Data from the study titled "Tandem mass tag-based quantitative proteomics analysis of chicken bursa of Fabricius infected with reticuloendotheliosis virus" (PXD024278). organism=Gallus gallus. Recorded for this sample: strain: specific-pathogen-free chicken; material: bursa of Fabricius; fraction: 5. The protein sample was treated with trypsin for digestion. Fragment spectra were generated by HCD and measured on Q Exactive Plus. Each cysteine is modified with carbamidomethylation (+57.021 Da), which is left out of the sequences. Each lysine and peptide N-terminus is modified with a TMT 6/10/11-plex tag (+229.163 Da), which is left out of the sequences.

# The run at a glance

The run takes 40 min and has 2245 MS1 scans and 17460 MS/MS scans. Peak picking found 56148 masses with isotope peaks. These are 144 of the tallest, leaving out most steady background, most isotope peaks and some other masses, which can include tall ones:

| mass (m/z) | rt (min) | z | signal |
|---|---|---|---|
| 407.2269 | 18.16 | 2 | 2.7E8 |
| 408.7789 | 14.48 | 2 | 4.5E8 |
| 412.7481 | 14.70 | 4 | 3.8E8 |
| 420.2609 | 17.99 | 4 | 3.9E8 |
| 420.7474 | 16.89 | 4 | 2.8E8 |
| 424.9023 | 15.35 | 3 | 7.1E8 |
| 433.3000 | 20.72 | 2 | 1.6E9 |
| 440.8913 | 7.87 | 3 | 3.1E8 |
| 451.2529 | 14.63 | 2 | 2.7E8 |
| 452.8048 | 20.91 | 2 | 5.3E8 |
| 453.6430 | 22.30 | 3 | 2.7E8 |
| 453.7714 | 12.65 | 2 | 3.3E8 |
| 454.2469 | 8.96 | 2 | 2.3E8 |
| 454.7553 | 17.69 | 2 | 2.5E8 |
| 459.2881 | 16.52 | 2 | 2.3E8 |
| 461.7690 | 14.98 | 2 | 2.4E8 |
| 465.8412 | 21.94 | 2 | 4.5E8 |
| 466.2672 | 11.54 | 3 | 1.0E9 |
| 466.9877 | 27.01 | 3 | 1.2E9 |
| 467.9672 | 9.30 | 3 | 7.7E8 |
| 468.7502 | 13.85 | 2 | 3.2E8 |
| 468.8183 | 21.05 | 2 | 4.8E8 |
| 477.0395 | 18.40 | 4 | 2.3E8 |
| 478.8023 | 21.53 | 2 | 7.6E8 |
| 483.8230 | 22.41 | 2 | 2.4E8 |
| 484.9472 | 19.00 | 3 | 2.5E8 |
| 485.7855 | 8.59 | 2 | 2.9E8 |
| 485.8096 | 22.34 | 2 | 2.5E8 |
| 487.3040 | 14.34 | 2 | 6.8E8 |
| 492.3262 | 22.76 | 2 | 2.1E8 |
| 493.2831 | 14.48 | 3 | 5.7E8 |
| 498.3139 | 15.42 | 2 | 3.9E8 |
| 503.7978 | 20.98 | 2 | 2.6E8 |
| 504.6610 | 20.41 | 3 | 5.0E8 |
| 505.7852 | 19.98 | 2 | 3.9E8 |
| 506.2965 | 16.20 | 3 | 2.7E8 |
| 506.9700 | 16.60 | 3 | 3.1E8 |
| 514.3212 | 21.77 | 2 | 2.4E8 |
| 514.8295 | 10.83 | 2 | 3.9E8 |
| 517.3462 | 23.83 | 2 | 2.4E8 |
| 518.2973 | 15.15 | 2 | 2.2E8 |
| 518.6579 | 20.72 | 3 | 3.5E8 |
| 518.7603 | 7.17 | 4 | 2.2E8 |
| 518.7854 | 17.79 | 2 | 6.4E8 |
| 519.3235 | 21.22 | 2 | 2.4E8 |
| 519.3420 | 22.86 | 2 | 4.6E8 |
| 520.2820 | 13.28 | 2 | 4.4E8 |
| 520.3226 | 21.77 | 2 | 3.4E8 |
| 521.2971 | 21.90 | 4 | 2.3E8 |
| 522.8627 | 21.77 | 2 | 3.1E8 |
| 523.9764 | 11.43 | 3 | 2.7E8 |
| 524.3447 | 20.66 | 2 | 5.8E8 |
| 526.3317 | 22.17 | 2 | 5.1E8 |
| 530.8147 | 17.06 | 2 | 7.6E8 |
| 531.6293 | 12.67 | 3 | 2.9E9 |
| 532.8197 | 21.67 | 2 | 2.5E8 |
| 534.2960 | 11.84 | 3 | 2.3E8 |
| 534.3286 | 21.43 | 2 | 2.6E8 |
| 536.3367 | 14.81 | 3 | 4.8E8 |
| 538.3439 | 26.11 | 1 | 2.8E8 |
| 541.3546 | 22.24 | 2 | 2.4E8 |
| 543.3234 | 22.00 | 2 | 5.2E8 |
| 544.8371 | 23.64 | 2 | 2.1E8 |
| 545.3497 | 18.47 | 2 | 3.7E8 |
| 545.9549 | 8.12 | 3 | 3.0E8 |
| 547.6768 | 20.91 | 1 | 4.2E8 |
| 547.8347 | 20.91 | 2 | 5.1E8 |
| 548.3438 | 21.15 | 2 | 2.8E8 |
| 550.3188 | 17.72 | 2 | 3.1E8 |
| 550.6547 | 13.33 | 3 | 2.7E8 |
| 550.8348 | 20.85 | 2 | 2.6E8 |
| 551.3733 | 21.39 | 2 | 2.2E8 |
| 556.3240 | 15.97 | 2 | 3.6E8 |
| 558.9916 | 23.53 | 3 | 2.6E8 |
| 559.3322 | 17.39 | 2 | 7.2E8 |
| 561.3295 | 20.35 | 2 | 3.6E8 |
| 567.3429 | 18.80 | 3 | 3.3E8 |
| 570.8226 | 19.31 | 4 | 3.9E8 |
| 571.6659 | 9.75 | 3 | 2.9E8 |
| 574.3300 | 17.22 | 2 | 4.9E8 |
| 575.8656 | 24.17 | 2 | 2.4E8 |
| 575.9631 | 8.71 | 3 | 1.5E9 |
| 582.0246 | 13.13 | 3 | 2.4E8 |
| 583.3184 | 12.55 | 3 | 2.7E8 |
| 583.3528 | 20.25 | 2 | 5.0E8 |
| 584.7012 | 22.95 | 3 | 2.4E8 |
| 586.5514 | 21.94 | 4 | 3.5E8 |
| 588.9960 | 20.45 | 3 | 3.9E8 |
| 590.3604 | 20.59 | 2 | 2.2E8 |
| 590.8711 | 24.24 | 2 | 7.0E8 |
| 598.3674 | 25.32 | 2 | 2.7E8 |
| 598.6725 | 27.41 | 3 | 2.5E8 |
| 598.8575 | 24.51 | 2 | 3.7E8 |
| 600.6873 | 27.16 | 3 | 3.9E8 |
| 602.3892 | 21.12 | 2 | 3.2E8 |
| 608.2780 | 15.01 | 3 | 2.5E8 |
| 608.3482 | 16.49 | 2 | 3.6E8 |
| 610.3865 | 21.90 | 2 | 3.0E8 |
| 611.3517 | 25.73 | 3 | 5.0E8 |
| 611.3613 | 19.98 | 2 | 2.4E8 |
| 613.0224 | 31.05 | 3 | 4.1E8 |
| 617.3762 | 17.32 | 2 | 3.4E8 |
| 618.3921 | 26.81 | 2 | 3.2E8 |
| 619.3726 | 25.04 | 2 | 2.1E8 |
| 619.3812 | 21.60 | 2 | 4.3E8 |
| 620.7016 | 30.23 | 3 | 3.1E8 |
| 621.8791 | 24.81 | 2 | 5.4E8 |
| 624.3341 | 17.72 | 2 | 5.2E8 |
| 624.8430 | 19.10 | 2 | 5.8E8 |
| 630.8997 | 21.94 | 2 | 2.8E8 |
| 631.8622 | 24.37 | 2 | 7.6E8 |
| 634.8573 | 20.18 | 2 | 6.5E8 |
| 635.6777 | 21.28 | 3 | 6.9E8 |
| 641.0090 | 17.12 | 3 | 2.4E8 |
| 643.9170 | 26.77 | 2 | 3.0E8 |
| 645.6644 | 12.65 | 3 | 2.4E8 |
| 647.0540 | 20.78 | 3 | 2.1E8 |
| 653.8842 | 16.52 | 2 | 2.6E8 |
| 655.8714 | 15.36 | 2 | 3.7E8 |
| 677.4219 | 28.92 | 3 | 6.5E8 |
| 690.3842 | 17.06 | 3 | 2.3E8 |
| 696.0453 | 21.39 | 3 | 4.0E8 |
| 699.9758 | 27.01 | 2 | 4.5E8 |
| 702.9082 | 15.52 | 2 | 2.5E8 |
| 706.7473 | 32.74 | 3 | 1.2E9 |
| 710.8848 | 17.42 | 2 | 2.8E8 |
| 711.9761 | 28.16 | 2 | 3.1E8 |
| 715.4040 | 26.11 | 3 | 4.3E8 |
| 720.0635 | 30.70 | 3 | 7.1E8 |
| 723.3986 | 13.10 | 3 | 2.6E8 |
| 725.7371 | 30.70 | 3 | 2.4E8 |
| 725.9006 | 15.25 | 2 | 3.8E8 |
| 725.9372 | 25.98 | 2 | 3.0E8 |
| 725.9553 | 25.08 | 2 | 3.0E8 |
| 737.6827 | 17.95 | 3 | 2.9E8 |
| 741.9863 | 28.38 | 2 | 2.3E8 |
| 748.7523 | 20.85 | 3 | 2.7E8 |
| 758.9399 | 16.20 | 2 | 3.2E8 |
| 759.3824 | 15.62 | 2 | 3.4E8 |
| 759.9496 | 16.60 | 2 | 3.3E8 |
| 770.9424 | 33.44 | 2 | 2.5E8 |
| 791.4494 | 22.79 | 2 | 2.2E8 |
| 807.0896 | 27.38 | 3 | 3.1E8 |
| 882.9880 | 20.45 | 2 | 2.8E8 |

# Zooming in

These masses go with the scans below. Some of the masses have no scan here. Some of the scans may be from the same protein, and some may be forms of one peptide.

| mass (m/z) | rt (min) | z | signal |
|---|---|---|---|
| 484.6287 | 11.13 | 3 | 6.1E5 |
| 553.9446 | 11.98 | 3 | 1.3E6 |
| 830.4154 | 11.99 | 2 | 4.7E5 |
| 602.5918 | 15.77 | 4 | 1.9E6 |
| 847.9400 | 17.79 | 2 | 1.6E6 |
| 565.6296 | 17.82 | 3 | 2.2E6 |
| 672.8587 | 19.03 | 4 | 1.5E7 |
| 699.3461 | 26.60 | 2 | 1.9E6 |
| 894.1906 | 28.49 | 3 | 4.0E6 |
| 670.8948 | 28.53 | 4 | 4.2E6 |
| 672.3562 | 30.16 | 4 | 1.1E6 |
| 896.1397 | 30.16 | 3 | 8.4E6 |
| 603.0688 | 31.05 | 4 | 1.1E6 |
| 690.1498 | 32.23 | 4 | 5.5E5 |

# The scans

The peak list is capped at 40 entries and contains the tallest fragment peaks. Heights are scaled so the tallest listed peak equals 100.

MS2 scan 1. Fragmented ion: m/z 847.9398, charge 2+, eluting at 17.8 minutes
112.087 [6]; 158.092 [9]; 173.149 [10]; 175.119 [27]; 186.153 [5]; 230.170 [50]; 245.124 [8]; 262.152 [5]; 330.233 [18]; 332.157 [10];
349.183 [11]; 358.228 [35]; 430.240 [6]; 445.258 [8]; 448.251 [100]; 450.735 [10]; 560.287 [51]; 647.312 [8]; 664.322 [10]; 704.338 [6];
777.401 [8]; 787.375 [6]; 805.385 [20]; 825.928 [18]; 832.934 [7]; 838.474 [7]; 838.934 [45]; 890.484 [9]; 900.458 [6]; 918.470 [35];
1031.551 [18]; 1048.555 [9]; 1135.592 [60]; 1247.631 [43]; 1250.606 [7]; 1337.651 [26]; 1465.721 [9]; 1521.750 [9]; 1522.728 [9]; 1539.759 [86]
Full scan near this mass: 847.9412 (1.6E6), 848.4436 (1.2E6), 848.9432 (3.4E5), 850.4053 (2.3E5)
Assignments: {"R-NH3 immonium": 112.087, "y1-NH3": 158.092, "y1": 175.119, "cleaved tag": 230.170, "y2-NH3": 245.124, "y2": 262.152, "a1": 330.233, "y3-NH3": 332.157, "y3": 349.183, "b1": 358.228, "y4-H2O": 430.240, "b2": 445.258, "y4": 448.251, "b3": 560.287, "b4": 647.312, "y6": 664.322, "b5": 704.338, "y7": 777.401, "b6-H2O": 787.375, "b6": 805.385, "prec-H2O²⁺": 838.934, "y8": 890.484, "b7-H2O": 900.458, "b7": 918.470, "b8": 1031.551, "y10": 1048.555, "y11": 1135.592, "b10": 1247.631, "y12": 1250.606, "y13": 1337.651}
Suggested sequence: QSDSGTLITDVSSR - near certain, 99%

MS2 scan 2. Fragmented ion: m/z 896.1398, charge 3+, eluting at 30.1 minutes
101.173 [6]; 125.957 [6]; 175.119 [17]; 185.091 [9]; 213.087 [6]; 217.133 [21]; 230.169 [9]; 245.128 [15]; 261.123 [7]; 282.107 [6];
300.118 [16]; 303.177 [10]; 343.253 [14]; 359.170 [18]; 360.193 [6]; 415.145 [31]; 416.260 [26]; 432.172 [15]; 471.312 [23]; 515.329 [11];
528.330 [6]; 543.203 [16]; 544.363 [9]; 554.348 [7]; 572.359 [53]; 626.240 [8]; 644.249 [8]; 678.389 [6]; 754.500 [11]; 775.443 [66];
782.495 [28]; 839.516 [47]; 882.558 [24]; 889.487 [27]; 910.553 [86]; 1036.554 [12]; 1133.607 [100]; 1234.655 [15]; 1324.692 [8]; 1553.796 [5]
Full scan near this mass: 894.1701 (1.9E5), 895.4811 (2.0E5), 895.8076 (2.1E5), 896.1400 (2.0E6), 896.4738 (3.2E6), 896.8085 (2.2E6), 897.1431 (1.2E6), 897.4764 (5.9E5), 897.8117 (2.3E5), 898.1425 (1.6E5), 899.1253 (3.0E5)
Assignments: {"y1": 175.119, "int PS": 185.091, "int PF-CO": 217.133, "cleaved tag": 230.169, "int PF": 245.128, "int PY": 261.123, "int PSD-H2O": 282.107, "int PSD": 300.118, "y2": 303.177, "b1": 343.253, "int PFN": 359.170, "int PYV": 360.193, "int PSDD": 415.145, "y3": 416.260, "b2": 471.312, "y4": 515.329, "int PSDDQ": 543.203, "a3": 544.363, "b3-H2O": 554.348, "b3": 572.359, "int PSDDQT": 644.249, "y5": 678.389, "a5": 754.500, "y6": 775.443, "b5": 782.495, "b6": 839.516, "a7": 882.558, "y7": 889.487, "b7": 910.553, "y8": 1036.554, "y9": 1133.607, "y10": 1234.655, "b11": 1324.692, "b13": 1553.796}
Suggested sequence: LQTPIGAPSDDQTPFNPYVLQR - near certain, 99%

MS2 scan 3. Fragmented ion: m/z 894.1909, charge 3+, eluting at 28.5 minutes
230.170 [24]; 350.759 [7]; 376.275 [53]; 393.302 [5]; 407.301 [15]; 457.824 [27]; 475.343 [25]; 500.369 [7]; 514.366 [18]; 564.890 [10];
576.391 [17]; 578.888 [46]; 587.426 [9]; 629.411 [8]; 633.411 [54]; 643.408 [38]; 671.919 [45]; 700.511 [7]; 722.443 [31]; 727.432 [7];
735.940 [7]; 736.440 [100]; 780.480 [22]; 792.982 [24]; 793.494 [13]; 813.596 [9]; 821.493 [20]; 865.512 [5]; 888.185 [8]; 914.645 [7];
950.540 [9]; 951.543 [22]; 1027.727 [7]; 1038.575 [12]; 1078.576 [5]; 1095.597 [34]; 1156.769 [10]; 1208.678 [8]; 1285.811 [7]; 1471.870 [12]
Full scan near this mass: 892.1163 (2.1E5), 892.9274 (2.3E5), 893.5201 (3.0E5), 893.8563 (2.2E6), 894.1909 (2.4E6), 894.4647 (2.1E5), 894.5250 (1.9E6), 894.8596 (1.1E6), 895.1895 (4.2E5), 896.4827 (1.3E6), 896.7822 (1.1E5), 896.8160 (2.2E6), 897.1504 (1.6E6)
Assignments: {"cleaved tag": 230.170, "b2²⁺": 350.759, "y1": 376.275, "b3²⁺": 407.301, "b4²⁺": 457.824, "y2": 475.343, "b5²⁺": 514.366, "y3": 576.391, "b6²⁺": 578.888, "b1": 587.426, "y4": 633.411, "b7²⁺": 643.408, "b8²⁺": 671.919, "b2": 700.511, "b9-H2O²⁺": 727.432, "b9²⁺": 736.440, "y5": 780.480, "b10²⁺": 792.982, "b3": 813.596, "b11²⁺": 821.493, "prec-NH3³⁺": 888.185, "b4": 914.645, "b14²⁺": 950.540, "y7": 951.543, "b5": 1027.727, "y8": 1038.575, "y9-NH3": 1078.576, "y9": 1095.597, "b6": 1156.769, "y10": 1208.678, "b7": 1285.811, "b9": 1471.870}
Suggested sequence: KLLTLEEGELGSGNFGTVK isolated at M+1 - near certain, 99%

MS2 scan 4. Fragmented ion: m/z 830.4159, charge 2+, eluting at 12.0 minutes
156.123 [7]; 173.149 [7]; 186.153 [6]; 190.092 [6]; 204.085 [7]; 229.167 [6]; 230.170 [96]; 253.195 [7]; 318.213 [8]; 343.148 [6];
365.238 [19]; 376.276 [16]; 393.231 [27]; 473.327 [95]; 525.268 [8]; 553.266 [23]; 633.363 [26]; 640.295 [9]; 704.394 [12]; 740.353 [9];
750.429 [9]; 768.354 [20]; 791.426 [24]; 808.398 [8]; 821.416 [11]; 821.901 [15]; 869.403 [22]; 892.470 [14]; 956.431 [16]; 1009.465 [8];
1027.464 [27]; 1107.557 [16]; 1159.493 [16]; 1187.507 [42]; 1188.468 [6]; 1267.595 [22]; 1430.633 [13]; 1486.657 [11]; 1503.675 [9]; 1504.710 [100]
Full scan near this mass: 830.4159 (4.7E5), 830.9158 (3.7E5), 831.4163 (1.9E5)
Assignments: {"cleaved tag": 230.170, "a1": 365.238, "y1": 376.276, "b1": 393.231, "y2": 473.327, "a2": 525.268, "b2": 553.266, "y3": 633.363, "b3": 640.295, "y4": 704.394, "a4": 740.353, "b4": 768.354, "y5": 791.426, "prec-H2O²⁺": 821.416, "prec-NH3²⁺": 821.901, "b5": 869.403, "y6": 892.470, "b6": 956.431, "b7-H2O": 1009.465, "b7": 1027.464, "y8": 1107.557, "b8": 1187.507, "y9": 1267.595}
Suggested sequence: YCSQTSACPK - near certain, 99%

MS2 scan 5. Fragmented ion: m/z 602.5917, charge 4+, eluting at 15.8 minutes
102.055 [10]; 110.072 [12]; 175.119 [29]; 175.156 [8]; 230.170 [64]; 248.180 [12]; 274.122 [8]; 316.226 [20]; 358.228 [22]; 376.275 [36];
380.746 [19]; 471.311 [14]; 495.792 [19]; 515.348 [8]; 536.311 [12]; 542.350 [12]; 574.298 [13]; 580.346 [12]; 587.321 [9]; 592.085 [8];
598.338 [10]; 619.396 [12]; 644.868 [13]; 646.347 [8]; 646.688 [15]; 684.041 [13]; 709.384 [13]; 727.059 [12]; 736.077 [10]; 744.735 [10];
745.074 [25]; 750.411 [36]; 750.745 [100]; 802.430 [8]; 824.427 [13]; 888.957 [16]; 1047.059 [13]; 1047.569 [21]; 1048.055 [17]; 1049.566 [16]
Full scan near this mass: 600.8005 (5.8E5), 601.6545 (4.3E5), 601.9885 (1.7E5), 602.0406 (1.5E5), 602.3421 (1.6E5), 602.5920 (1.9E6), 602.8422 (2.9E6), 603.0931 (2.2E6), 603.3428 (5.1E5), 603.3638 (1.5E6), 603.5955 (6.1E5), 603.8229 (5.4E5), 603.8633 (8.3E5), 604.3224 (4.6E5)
Assignments: {"E immonium": 102.055, "y1": 175.119, "cleaved tag": 230.170, "y3²⁺": 316.226, "b1": 358.228, "y4²⁺": 380.746, "b2": 471.311, "y6²⁺": 495.792, "y2-NH3": 515.348, "b3": 542.350, "b6²⁺": 580.346, "prec-NH3⁴⁺": 598.338, "b7²⁺": 644.868, "y12³⁺": 646.347, "y13³⁺": 684.041, "b8²⁺": 709.384, "b13³⁺": 745.074, "b5": 802.430, "b10²⁺": 824.427, "b11²⁺": 888.957}
Suggested sequence: QIAMEKEETEEVKR - near certain, 99%

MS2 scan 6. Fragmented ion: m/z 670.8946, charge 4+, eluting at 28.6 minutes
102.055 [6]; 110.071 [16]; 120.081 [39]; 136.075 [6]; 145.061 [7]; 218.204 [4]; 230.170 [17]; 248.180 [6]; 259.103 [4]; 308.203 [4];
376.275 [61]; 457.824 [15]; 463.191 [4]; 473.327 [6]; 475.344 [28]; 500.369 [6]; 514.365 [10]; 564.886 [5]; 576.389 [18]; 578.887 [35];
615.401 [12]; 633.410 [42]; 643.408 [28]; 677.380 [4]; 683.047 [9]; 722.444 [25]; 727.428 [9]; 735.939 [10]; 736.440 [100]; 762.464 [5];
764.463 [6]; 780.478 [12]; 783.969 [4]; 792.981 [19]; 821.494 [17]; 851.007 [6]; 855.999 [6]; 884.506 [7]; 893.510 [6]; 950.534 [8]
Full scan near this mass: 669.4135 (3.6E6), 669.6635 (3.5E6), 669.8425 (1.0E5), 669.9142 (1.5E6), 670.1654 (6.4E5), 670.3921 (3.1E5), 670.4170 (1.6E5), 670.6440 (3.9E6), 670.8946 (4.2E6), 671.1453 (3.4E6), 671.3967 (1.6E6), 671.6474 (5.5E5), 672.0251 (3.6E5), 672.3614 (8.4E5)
Assignments: {"E immonium": 102.055, "F immonium": 120.081, "int GS": 145.061, "cleaved tag": 230.170, "int SGN": 259.103, "y4-H2O²⁺": 308.203, "y1": 376.275, "b4²⁺": 457.824, "y2": 475.344, "b5²⁺": 514.365, "y3": 576.389, "b6²⁺": 578.887, "y4-H2O": 615.401, "y4": 633.410, "b7²⁺": 643.408, "b9-H2O²⁺": 727.428, "b9²⁺": 736.440, "y5-H2O": 762.464, "y5": 780.478, "b10-H2O²⁺": 783.969, "b10²⁺": 792.981, "b11²⁺": 821.494, "b12-H2O²⁺": 855.999, "b13-H2O²⁺": 884.506, "b13²⁺": 893.510, "b14²⁺": 950.534}
Suggested sequence: KLLTLEEGELGSGNFGTVK isolated at M+1 - near certain, 99%

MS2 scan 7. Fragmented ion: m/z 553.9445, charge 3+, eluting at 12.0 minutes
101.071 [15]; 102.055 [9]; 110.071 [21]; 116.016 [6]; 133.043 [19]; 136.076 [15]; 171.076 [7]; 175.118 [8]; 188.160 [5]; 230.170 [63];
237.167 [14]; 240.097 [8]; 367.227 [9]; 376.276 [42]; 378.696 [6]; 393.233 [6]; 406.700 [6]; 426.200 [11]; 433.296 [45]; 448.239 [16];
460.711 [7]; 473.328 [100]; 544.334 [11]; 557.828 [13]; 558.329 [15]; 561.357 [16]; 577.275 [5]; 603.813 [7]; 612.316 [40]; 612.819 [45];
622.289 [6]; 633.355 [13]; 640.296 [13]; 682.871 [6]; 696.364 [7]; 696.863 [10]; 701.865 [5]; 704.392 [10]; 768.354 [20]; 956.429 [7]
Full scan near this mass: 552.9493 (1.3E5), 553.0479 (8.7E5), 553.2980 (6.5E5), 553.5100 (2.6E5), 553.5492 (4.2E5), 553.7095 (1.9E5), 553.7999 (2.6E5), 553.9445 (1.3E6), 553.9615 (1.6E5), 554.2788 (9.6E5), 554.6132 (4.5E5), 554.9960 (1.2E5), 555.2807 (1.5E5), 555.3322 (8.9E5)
Same neutral mass as scan 4, in a different charge state and at about the same time. Shared peaks include that scan's b1, b3, b4, b6, y1, y2, y3 and y4.
Assignments: {"Q immonium": 101.071, "C(cam) immonium": 133.043, "Y immonium": 136.076, "cleaved tag": 230.170, "y2²⁺": 237.167, "y1": 376.276, "b1": 393.233, "y2": 473.328, "b3-H2O": 622.289, "y3": 633.355, "b3": 640.296, "y4": 704.392, "b4": 768.354, "b6": 956.429}
Suggested sequence: YCSQTSACPK - near certain, 99%

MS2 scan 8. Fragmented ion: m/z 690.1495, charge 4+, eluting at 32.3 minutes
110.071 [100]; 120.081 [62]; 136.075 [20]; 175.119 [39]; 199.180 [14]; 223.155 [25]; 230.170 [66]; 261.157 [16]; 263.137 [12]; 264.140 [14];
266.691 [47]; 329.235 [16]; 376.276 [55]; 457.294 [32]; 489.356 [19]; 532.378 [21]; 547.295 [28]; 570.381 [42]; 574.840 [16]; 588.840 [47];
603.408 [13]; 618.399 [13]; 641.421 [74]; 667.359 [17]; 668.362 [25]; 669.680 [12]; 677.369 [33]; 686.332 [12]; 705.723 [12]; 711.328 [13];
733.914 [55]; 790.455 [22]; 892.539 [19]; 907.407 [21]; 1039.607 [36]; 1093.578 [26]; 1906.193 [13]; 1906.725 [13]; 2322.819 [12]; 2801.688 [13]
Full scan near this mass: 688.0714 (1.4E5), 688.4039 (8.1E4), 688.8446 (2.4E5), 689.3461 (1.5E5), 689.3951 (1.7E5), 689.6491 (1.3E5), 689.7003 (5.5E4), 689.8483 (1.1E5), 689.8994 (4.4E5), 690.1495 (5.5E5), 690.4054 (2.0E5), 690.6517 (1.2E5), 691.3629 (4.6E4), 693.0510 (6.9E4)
Assignments: {"H immonium": 110.071, "F immonium": 120.081, "Y immonium": 136.075, "y1": 175.119, "cleaved tag": 230.170, "int IF": 261.157, "y2²⁺": 266.691, "b1": 329.235, "b2": 457.294, "y2": 532.378, "y7²⁺": 547.295, "b3": 570.381, "b9²⁺": 588.840, "b4": 641.421, "y9-H2O²⁺": 668.362, "y9²⁺": 677.369, "y16³⁺": 705.723, "y10²⁺": 733.914, "y11²⁺": 790.455, "b7": 892.539, "b8": 1039.607, "y7": 1093.578}
Suggested sequence: VQIAPPGFHIIFLPYADDKR isolated at M+2 - near certain, 99%

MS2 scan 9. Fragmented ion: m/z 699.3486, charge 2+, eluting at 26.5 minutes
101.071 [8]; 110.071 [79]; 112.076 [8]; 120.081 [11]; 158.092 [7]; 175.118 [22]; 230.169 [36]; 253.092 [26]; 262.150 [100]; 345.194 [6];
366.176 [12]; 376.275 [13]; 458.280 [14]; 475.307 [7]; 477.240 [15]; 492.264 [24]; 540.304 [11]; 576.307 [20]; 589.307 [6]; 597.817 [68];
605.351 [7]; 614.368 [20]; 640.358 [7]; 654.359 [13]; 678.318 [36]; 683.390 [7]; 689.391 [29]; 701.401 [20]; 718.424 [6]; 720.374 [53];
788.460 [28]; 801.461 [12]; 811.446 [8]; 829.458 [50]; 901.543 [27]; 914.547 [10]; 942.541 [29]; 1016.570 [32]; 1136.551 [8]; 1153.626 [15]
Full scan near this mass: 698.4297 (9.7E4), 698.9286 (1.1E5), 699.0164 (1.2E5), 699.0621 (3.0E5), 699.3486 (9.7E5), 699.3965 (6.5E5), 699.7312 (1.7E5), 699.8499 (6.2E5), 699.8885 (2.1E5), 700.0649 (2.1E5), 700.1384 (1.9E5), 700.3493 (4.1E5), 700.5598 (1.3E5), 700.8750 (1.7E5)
Assignments: {"F immonium": 120.081, "y1-NH3": 158.092, "y1": 175.118, "cleaved tag": 230.169, "y2": 262.150, "b2": 492.264, "b3": 605.351, "y6": 678.318, "b4": 720.374, "b8": 1136.551}
Suggested sequence: FDIDPGFN(deam)SR - near certain, 98%

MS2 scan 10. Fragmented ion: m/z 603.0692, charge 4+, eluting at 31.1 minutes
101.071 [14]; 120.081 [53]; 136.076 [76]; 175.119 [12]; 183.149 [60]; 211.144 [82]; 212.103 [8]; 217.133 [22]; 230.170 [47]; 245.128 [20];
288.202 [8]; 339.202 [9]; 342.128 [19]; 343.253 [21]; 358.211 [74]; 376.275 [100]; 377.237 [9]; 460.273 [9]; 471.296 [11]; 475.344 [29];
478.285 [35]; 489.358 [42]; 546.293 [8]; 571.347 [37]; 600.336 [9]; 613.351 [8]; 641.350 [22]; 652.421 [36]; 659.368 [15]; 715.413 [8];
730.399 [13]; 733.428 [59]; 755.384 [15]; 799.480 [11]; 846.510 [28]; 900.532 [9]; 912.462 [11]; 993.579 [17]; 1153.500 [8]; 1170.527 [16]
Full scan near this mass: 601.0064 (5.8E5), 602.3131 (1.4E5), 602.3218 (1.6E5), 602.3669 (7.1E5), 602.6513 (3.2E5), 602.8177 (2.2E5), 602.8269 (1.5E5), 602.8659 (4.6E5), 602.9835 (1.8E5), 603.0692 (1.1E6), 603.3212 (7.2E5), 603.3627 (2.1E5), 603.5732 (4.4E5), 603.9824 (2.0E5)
Assignments: no ion series assigned
Suggested sequence: no reliable match

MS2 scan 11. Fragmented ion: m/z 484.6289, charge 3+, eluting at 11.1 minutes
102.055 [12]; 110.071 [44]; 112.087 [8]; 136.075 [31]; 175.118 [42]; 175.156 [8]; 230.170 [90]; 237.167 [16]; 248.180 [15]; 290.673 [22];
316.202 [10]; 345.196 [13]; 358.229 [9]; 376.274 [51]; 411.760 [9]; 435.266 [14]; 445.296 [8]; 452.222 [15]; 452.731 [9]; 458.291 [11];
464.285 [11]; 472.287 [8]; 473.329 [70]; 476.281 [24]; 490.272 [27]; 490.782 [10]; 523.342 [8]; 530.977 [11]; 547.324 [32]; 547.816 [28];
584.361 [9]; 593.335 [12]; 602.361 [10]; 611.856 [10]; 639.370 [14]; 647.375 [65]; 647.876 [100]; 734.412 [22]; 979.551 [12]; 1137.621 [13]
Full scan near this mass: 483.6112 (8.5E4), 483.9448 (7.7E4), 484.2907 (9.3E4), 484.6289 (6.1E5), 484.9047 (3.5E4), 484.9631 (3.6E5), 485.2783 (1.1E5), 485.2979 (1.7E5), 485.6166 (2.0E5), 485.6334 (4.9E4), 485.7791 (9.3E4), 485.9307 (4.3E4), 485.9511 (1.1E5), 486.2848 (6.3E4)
Assignments: {"E immonium": 102.055, "R-NH3 immonium": 112.087, "cleaved tag": 230.170, "y2²⁺": 237.167, "b3-NH3²⁺": 290.673, "y1": 376.274, "y2": 473.329, "b7²⁺": 490.272, "y3-H2O": 584.361, "y3": 602.361, "b5-NH3": 734.412, "b7": 979.551}
Suggested sequence: NRPPGVEPK - toss-up, 45%

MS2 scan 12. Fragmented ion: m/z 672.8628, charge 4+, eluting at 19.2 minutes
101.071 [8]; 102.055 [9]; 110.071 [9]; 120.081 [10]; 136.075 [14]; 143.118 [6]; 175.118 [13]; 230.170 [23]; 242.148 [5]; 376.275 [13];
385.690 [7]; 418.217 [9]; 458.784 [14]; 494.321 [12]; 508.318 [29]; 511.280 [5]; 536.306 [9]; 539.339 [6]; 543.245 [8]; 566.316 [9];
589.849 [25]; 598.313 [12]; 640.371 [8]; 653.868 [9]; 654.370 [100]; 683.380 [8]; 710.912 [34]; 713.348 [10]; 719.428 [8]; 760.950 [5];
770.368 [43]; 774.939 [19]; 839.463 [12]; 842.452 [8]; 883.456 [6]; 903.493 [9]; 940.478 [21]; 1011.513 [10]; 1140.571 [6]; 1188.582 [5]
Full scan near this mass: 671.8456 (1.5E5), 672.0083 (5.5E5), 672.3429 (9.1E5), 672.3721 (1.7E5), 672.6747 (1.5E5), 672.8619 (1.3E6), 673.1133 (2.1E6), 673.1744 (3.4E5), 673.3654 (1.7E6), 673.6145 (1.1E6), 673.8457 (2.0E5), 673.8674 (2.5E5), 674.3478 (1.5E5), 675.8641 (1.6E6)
Assignments: {"Q immonium": 101.071, "E immonium": 102.055, "H immonium": 110.071, "Y immonium": 136.075, "y1": 175.118, "cleaved tag": 230.170, "int LQ": 242.148, "y7²⁺": 385.690, "b4²⁺": 458.784, "b5²⁺": 508.318, "y4": 543.245, "b6²⁺": 589.849, "b7²⁺": 654.370, "b8²⁺": 710.912, "y6": 713.348, "y7": 770.368, "b9²⁺": 774.939, "b10²⁺": 839.463, "y8": 883.456, "b12²⁺": 903.493, "y9": 940.478, "y10": 1011.513}
Suggested sequence: KSQNVYELQEAGIGGICHAR - near certain, 99%

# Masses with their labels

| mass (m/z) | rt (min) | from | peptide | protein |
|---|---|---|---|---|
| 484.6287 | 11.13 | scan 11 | NRPPGVEPK (only a guess) | SYK, if the peptide is right |
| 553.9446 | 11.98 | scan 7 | YCSQTSACPK | VTG2 |
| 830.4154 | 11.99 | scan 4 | YCSQTSACPK | VTG2 |
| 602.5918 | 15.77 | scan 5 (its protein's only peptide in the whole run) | QIAMEKEETEEVKR | XRCC6 (rests on one peptide) |
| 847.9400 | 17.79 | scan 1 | QSDSGTLITDVSSR | VTG2 |
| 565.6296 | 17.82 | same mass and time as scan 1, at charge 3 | QSDSGTLITDVSSR | VTG2 |
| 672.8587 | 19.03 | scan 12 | KSQNVYELQEAGIGGICHAR | VTG2 |
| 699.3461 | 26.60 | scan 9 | FDIDPGFN(deam)SR | VTG2 |
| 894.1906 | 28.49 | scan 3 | KLLTLEEGELGSGNFGTVK isolated at M+1 | SYK |
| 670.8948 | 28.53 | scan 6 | KLLTLEEGELGSGNFGTVK isolated at M+1 | SYK |
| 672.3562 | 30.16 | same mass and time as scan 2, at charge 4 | LQTPIGAPSDDQTPFNPYVLQR | SYK |
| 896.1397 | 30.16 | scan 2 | LQTPIGAPSDDQTPFNPYVLQR | SYK |
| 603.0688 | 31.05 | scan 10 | no label | - |
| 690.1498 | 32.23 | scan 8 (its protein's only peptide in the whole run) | VQIAPPGFHIIFLPYADDKR isolated at M+2 | XRCC6 (rests on one peptide) |

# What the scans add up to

- Scans 1, 4, 7, 9 and 12: 4 peptides of Vitellogenin-2 (VTG2, P02845). These scans cover residues 18-27, 146-165, 226-239 and 446-455 of its 1850 residues.
- Scans 2, 3 and 6: 2 peptides of Tyrosine-protein kinase SYK (SYK, F1N9Y5). These scans cover residues 282-303 and 346-364 of its 613 residues. Scan 11 may belong here too.
- Scans 5 and 8: 2 peptides of X-ray repair cross-complementing protein 5 (XRCC6, O93257). These scans cover residues 348-361 and 447-466 of its 632 residues.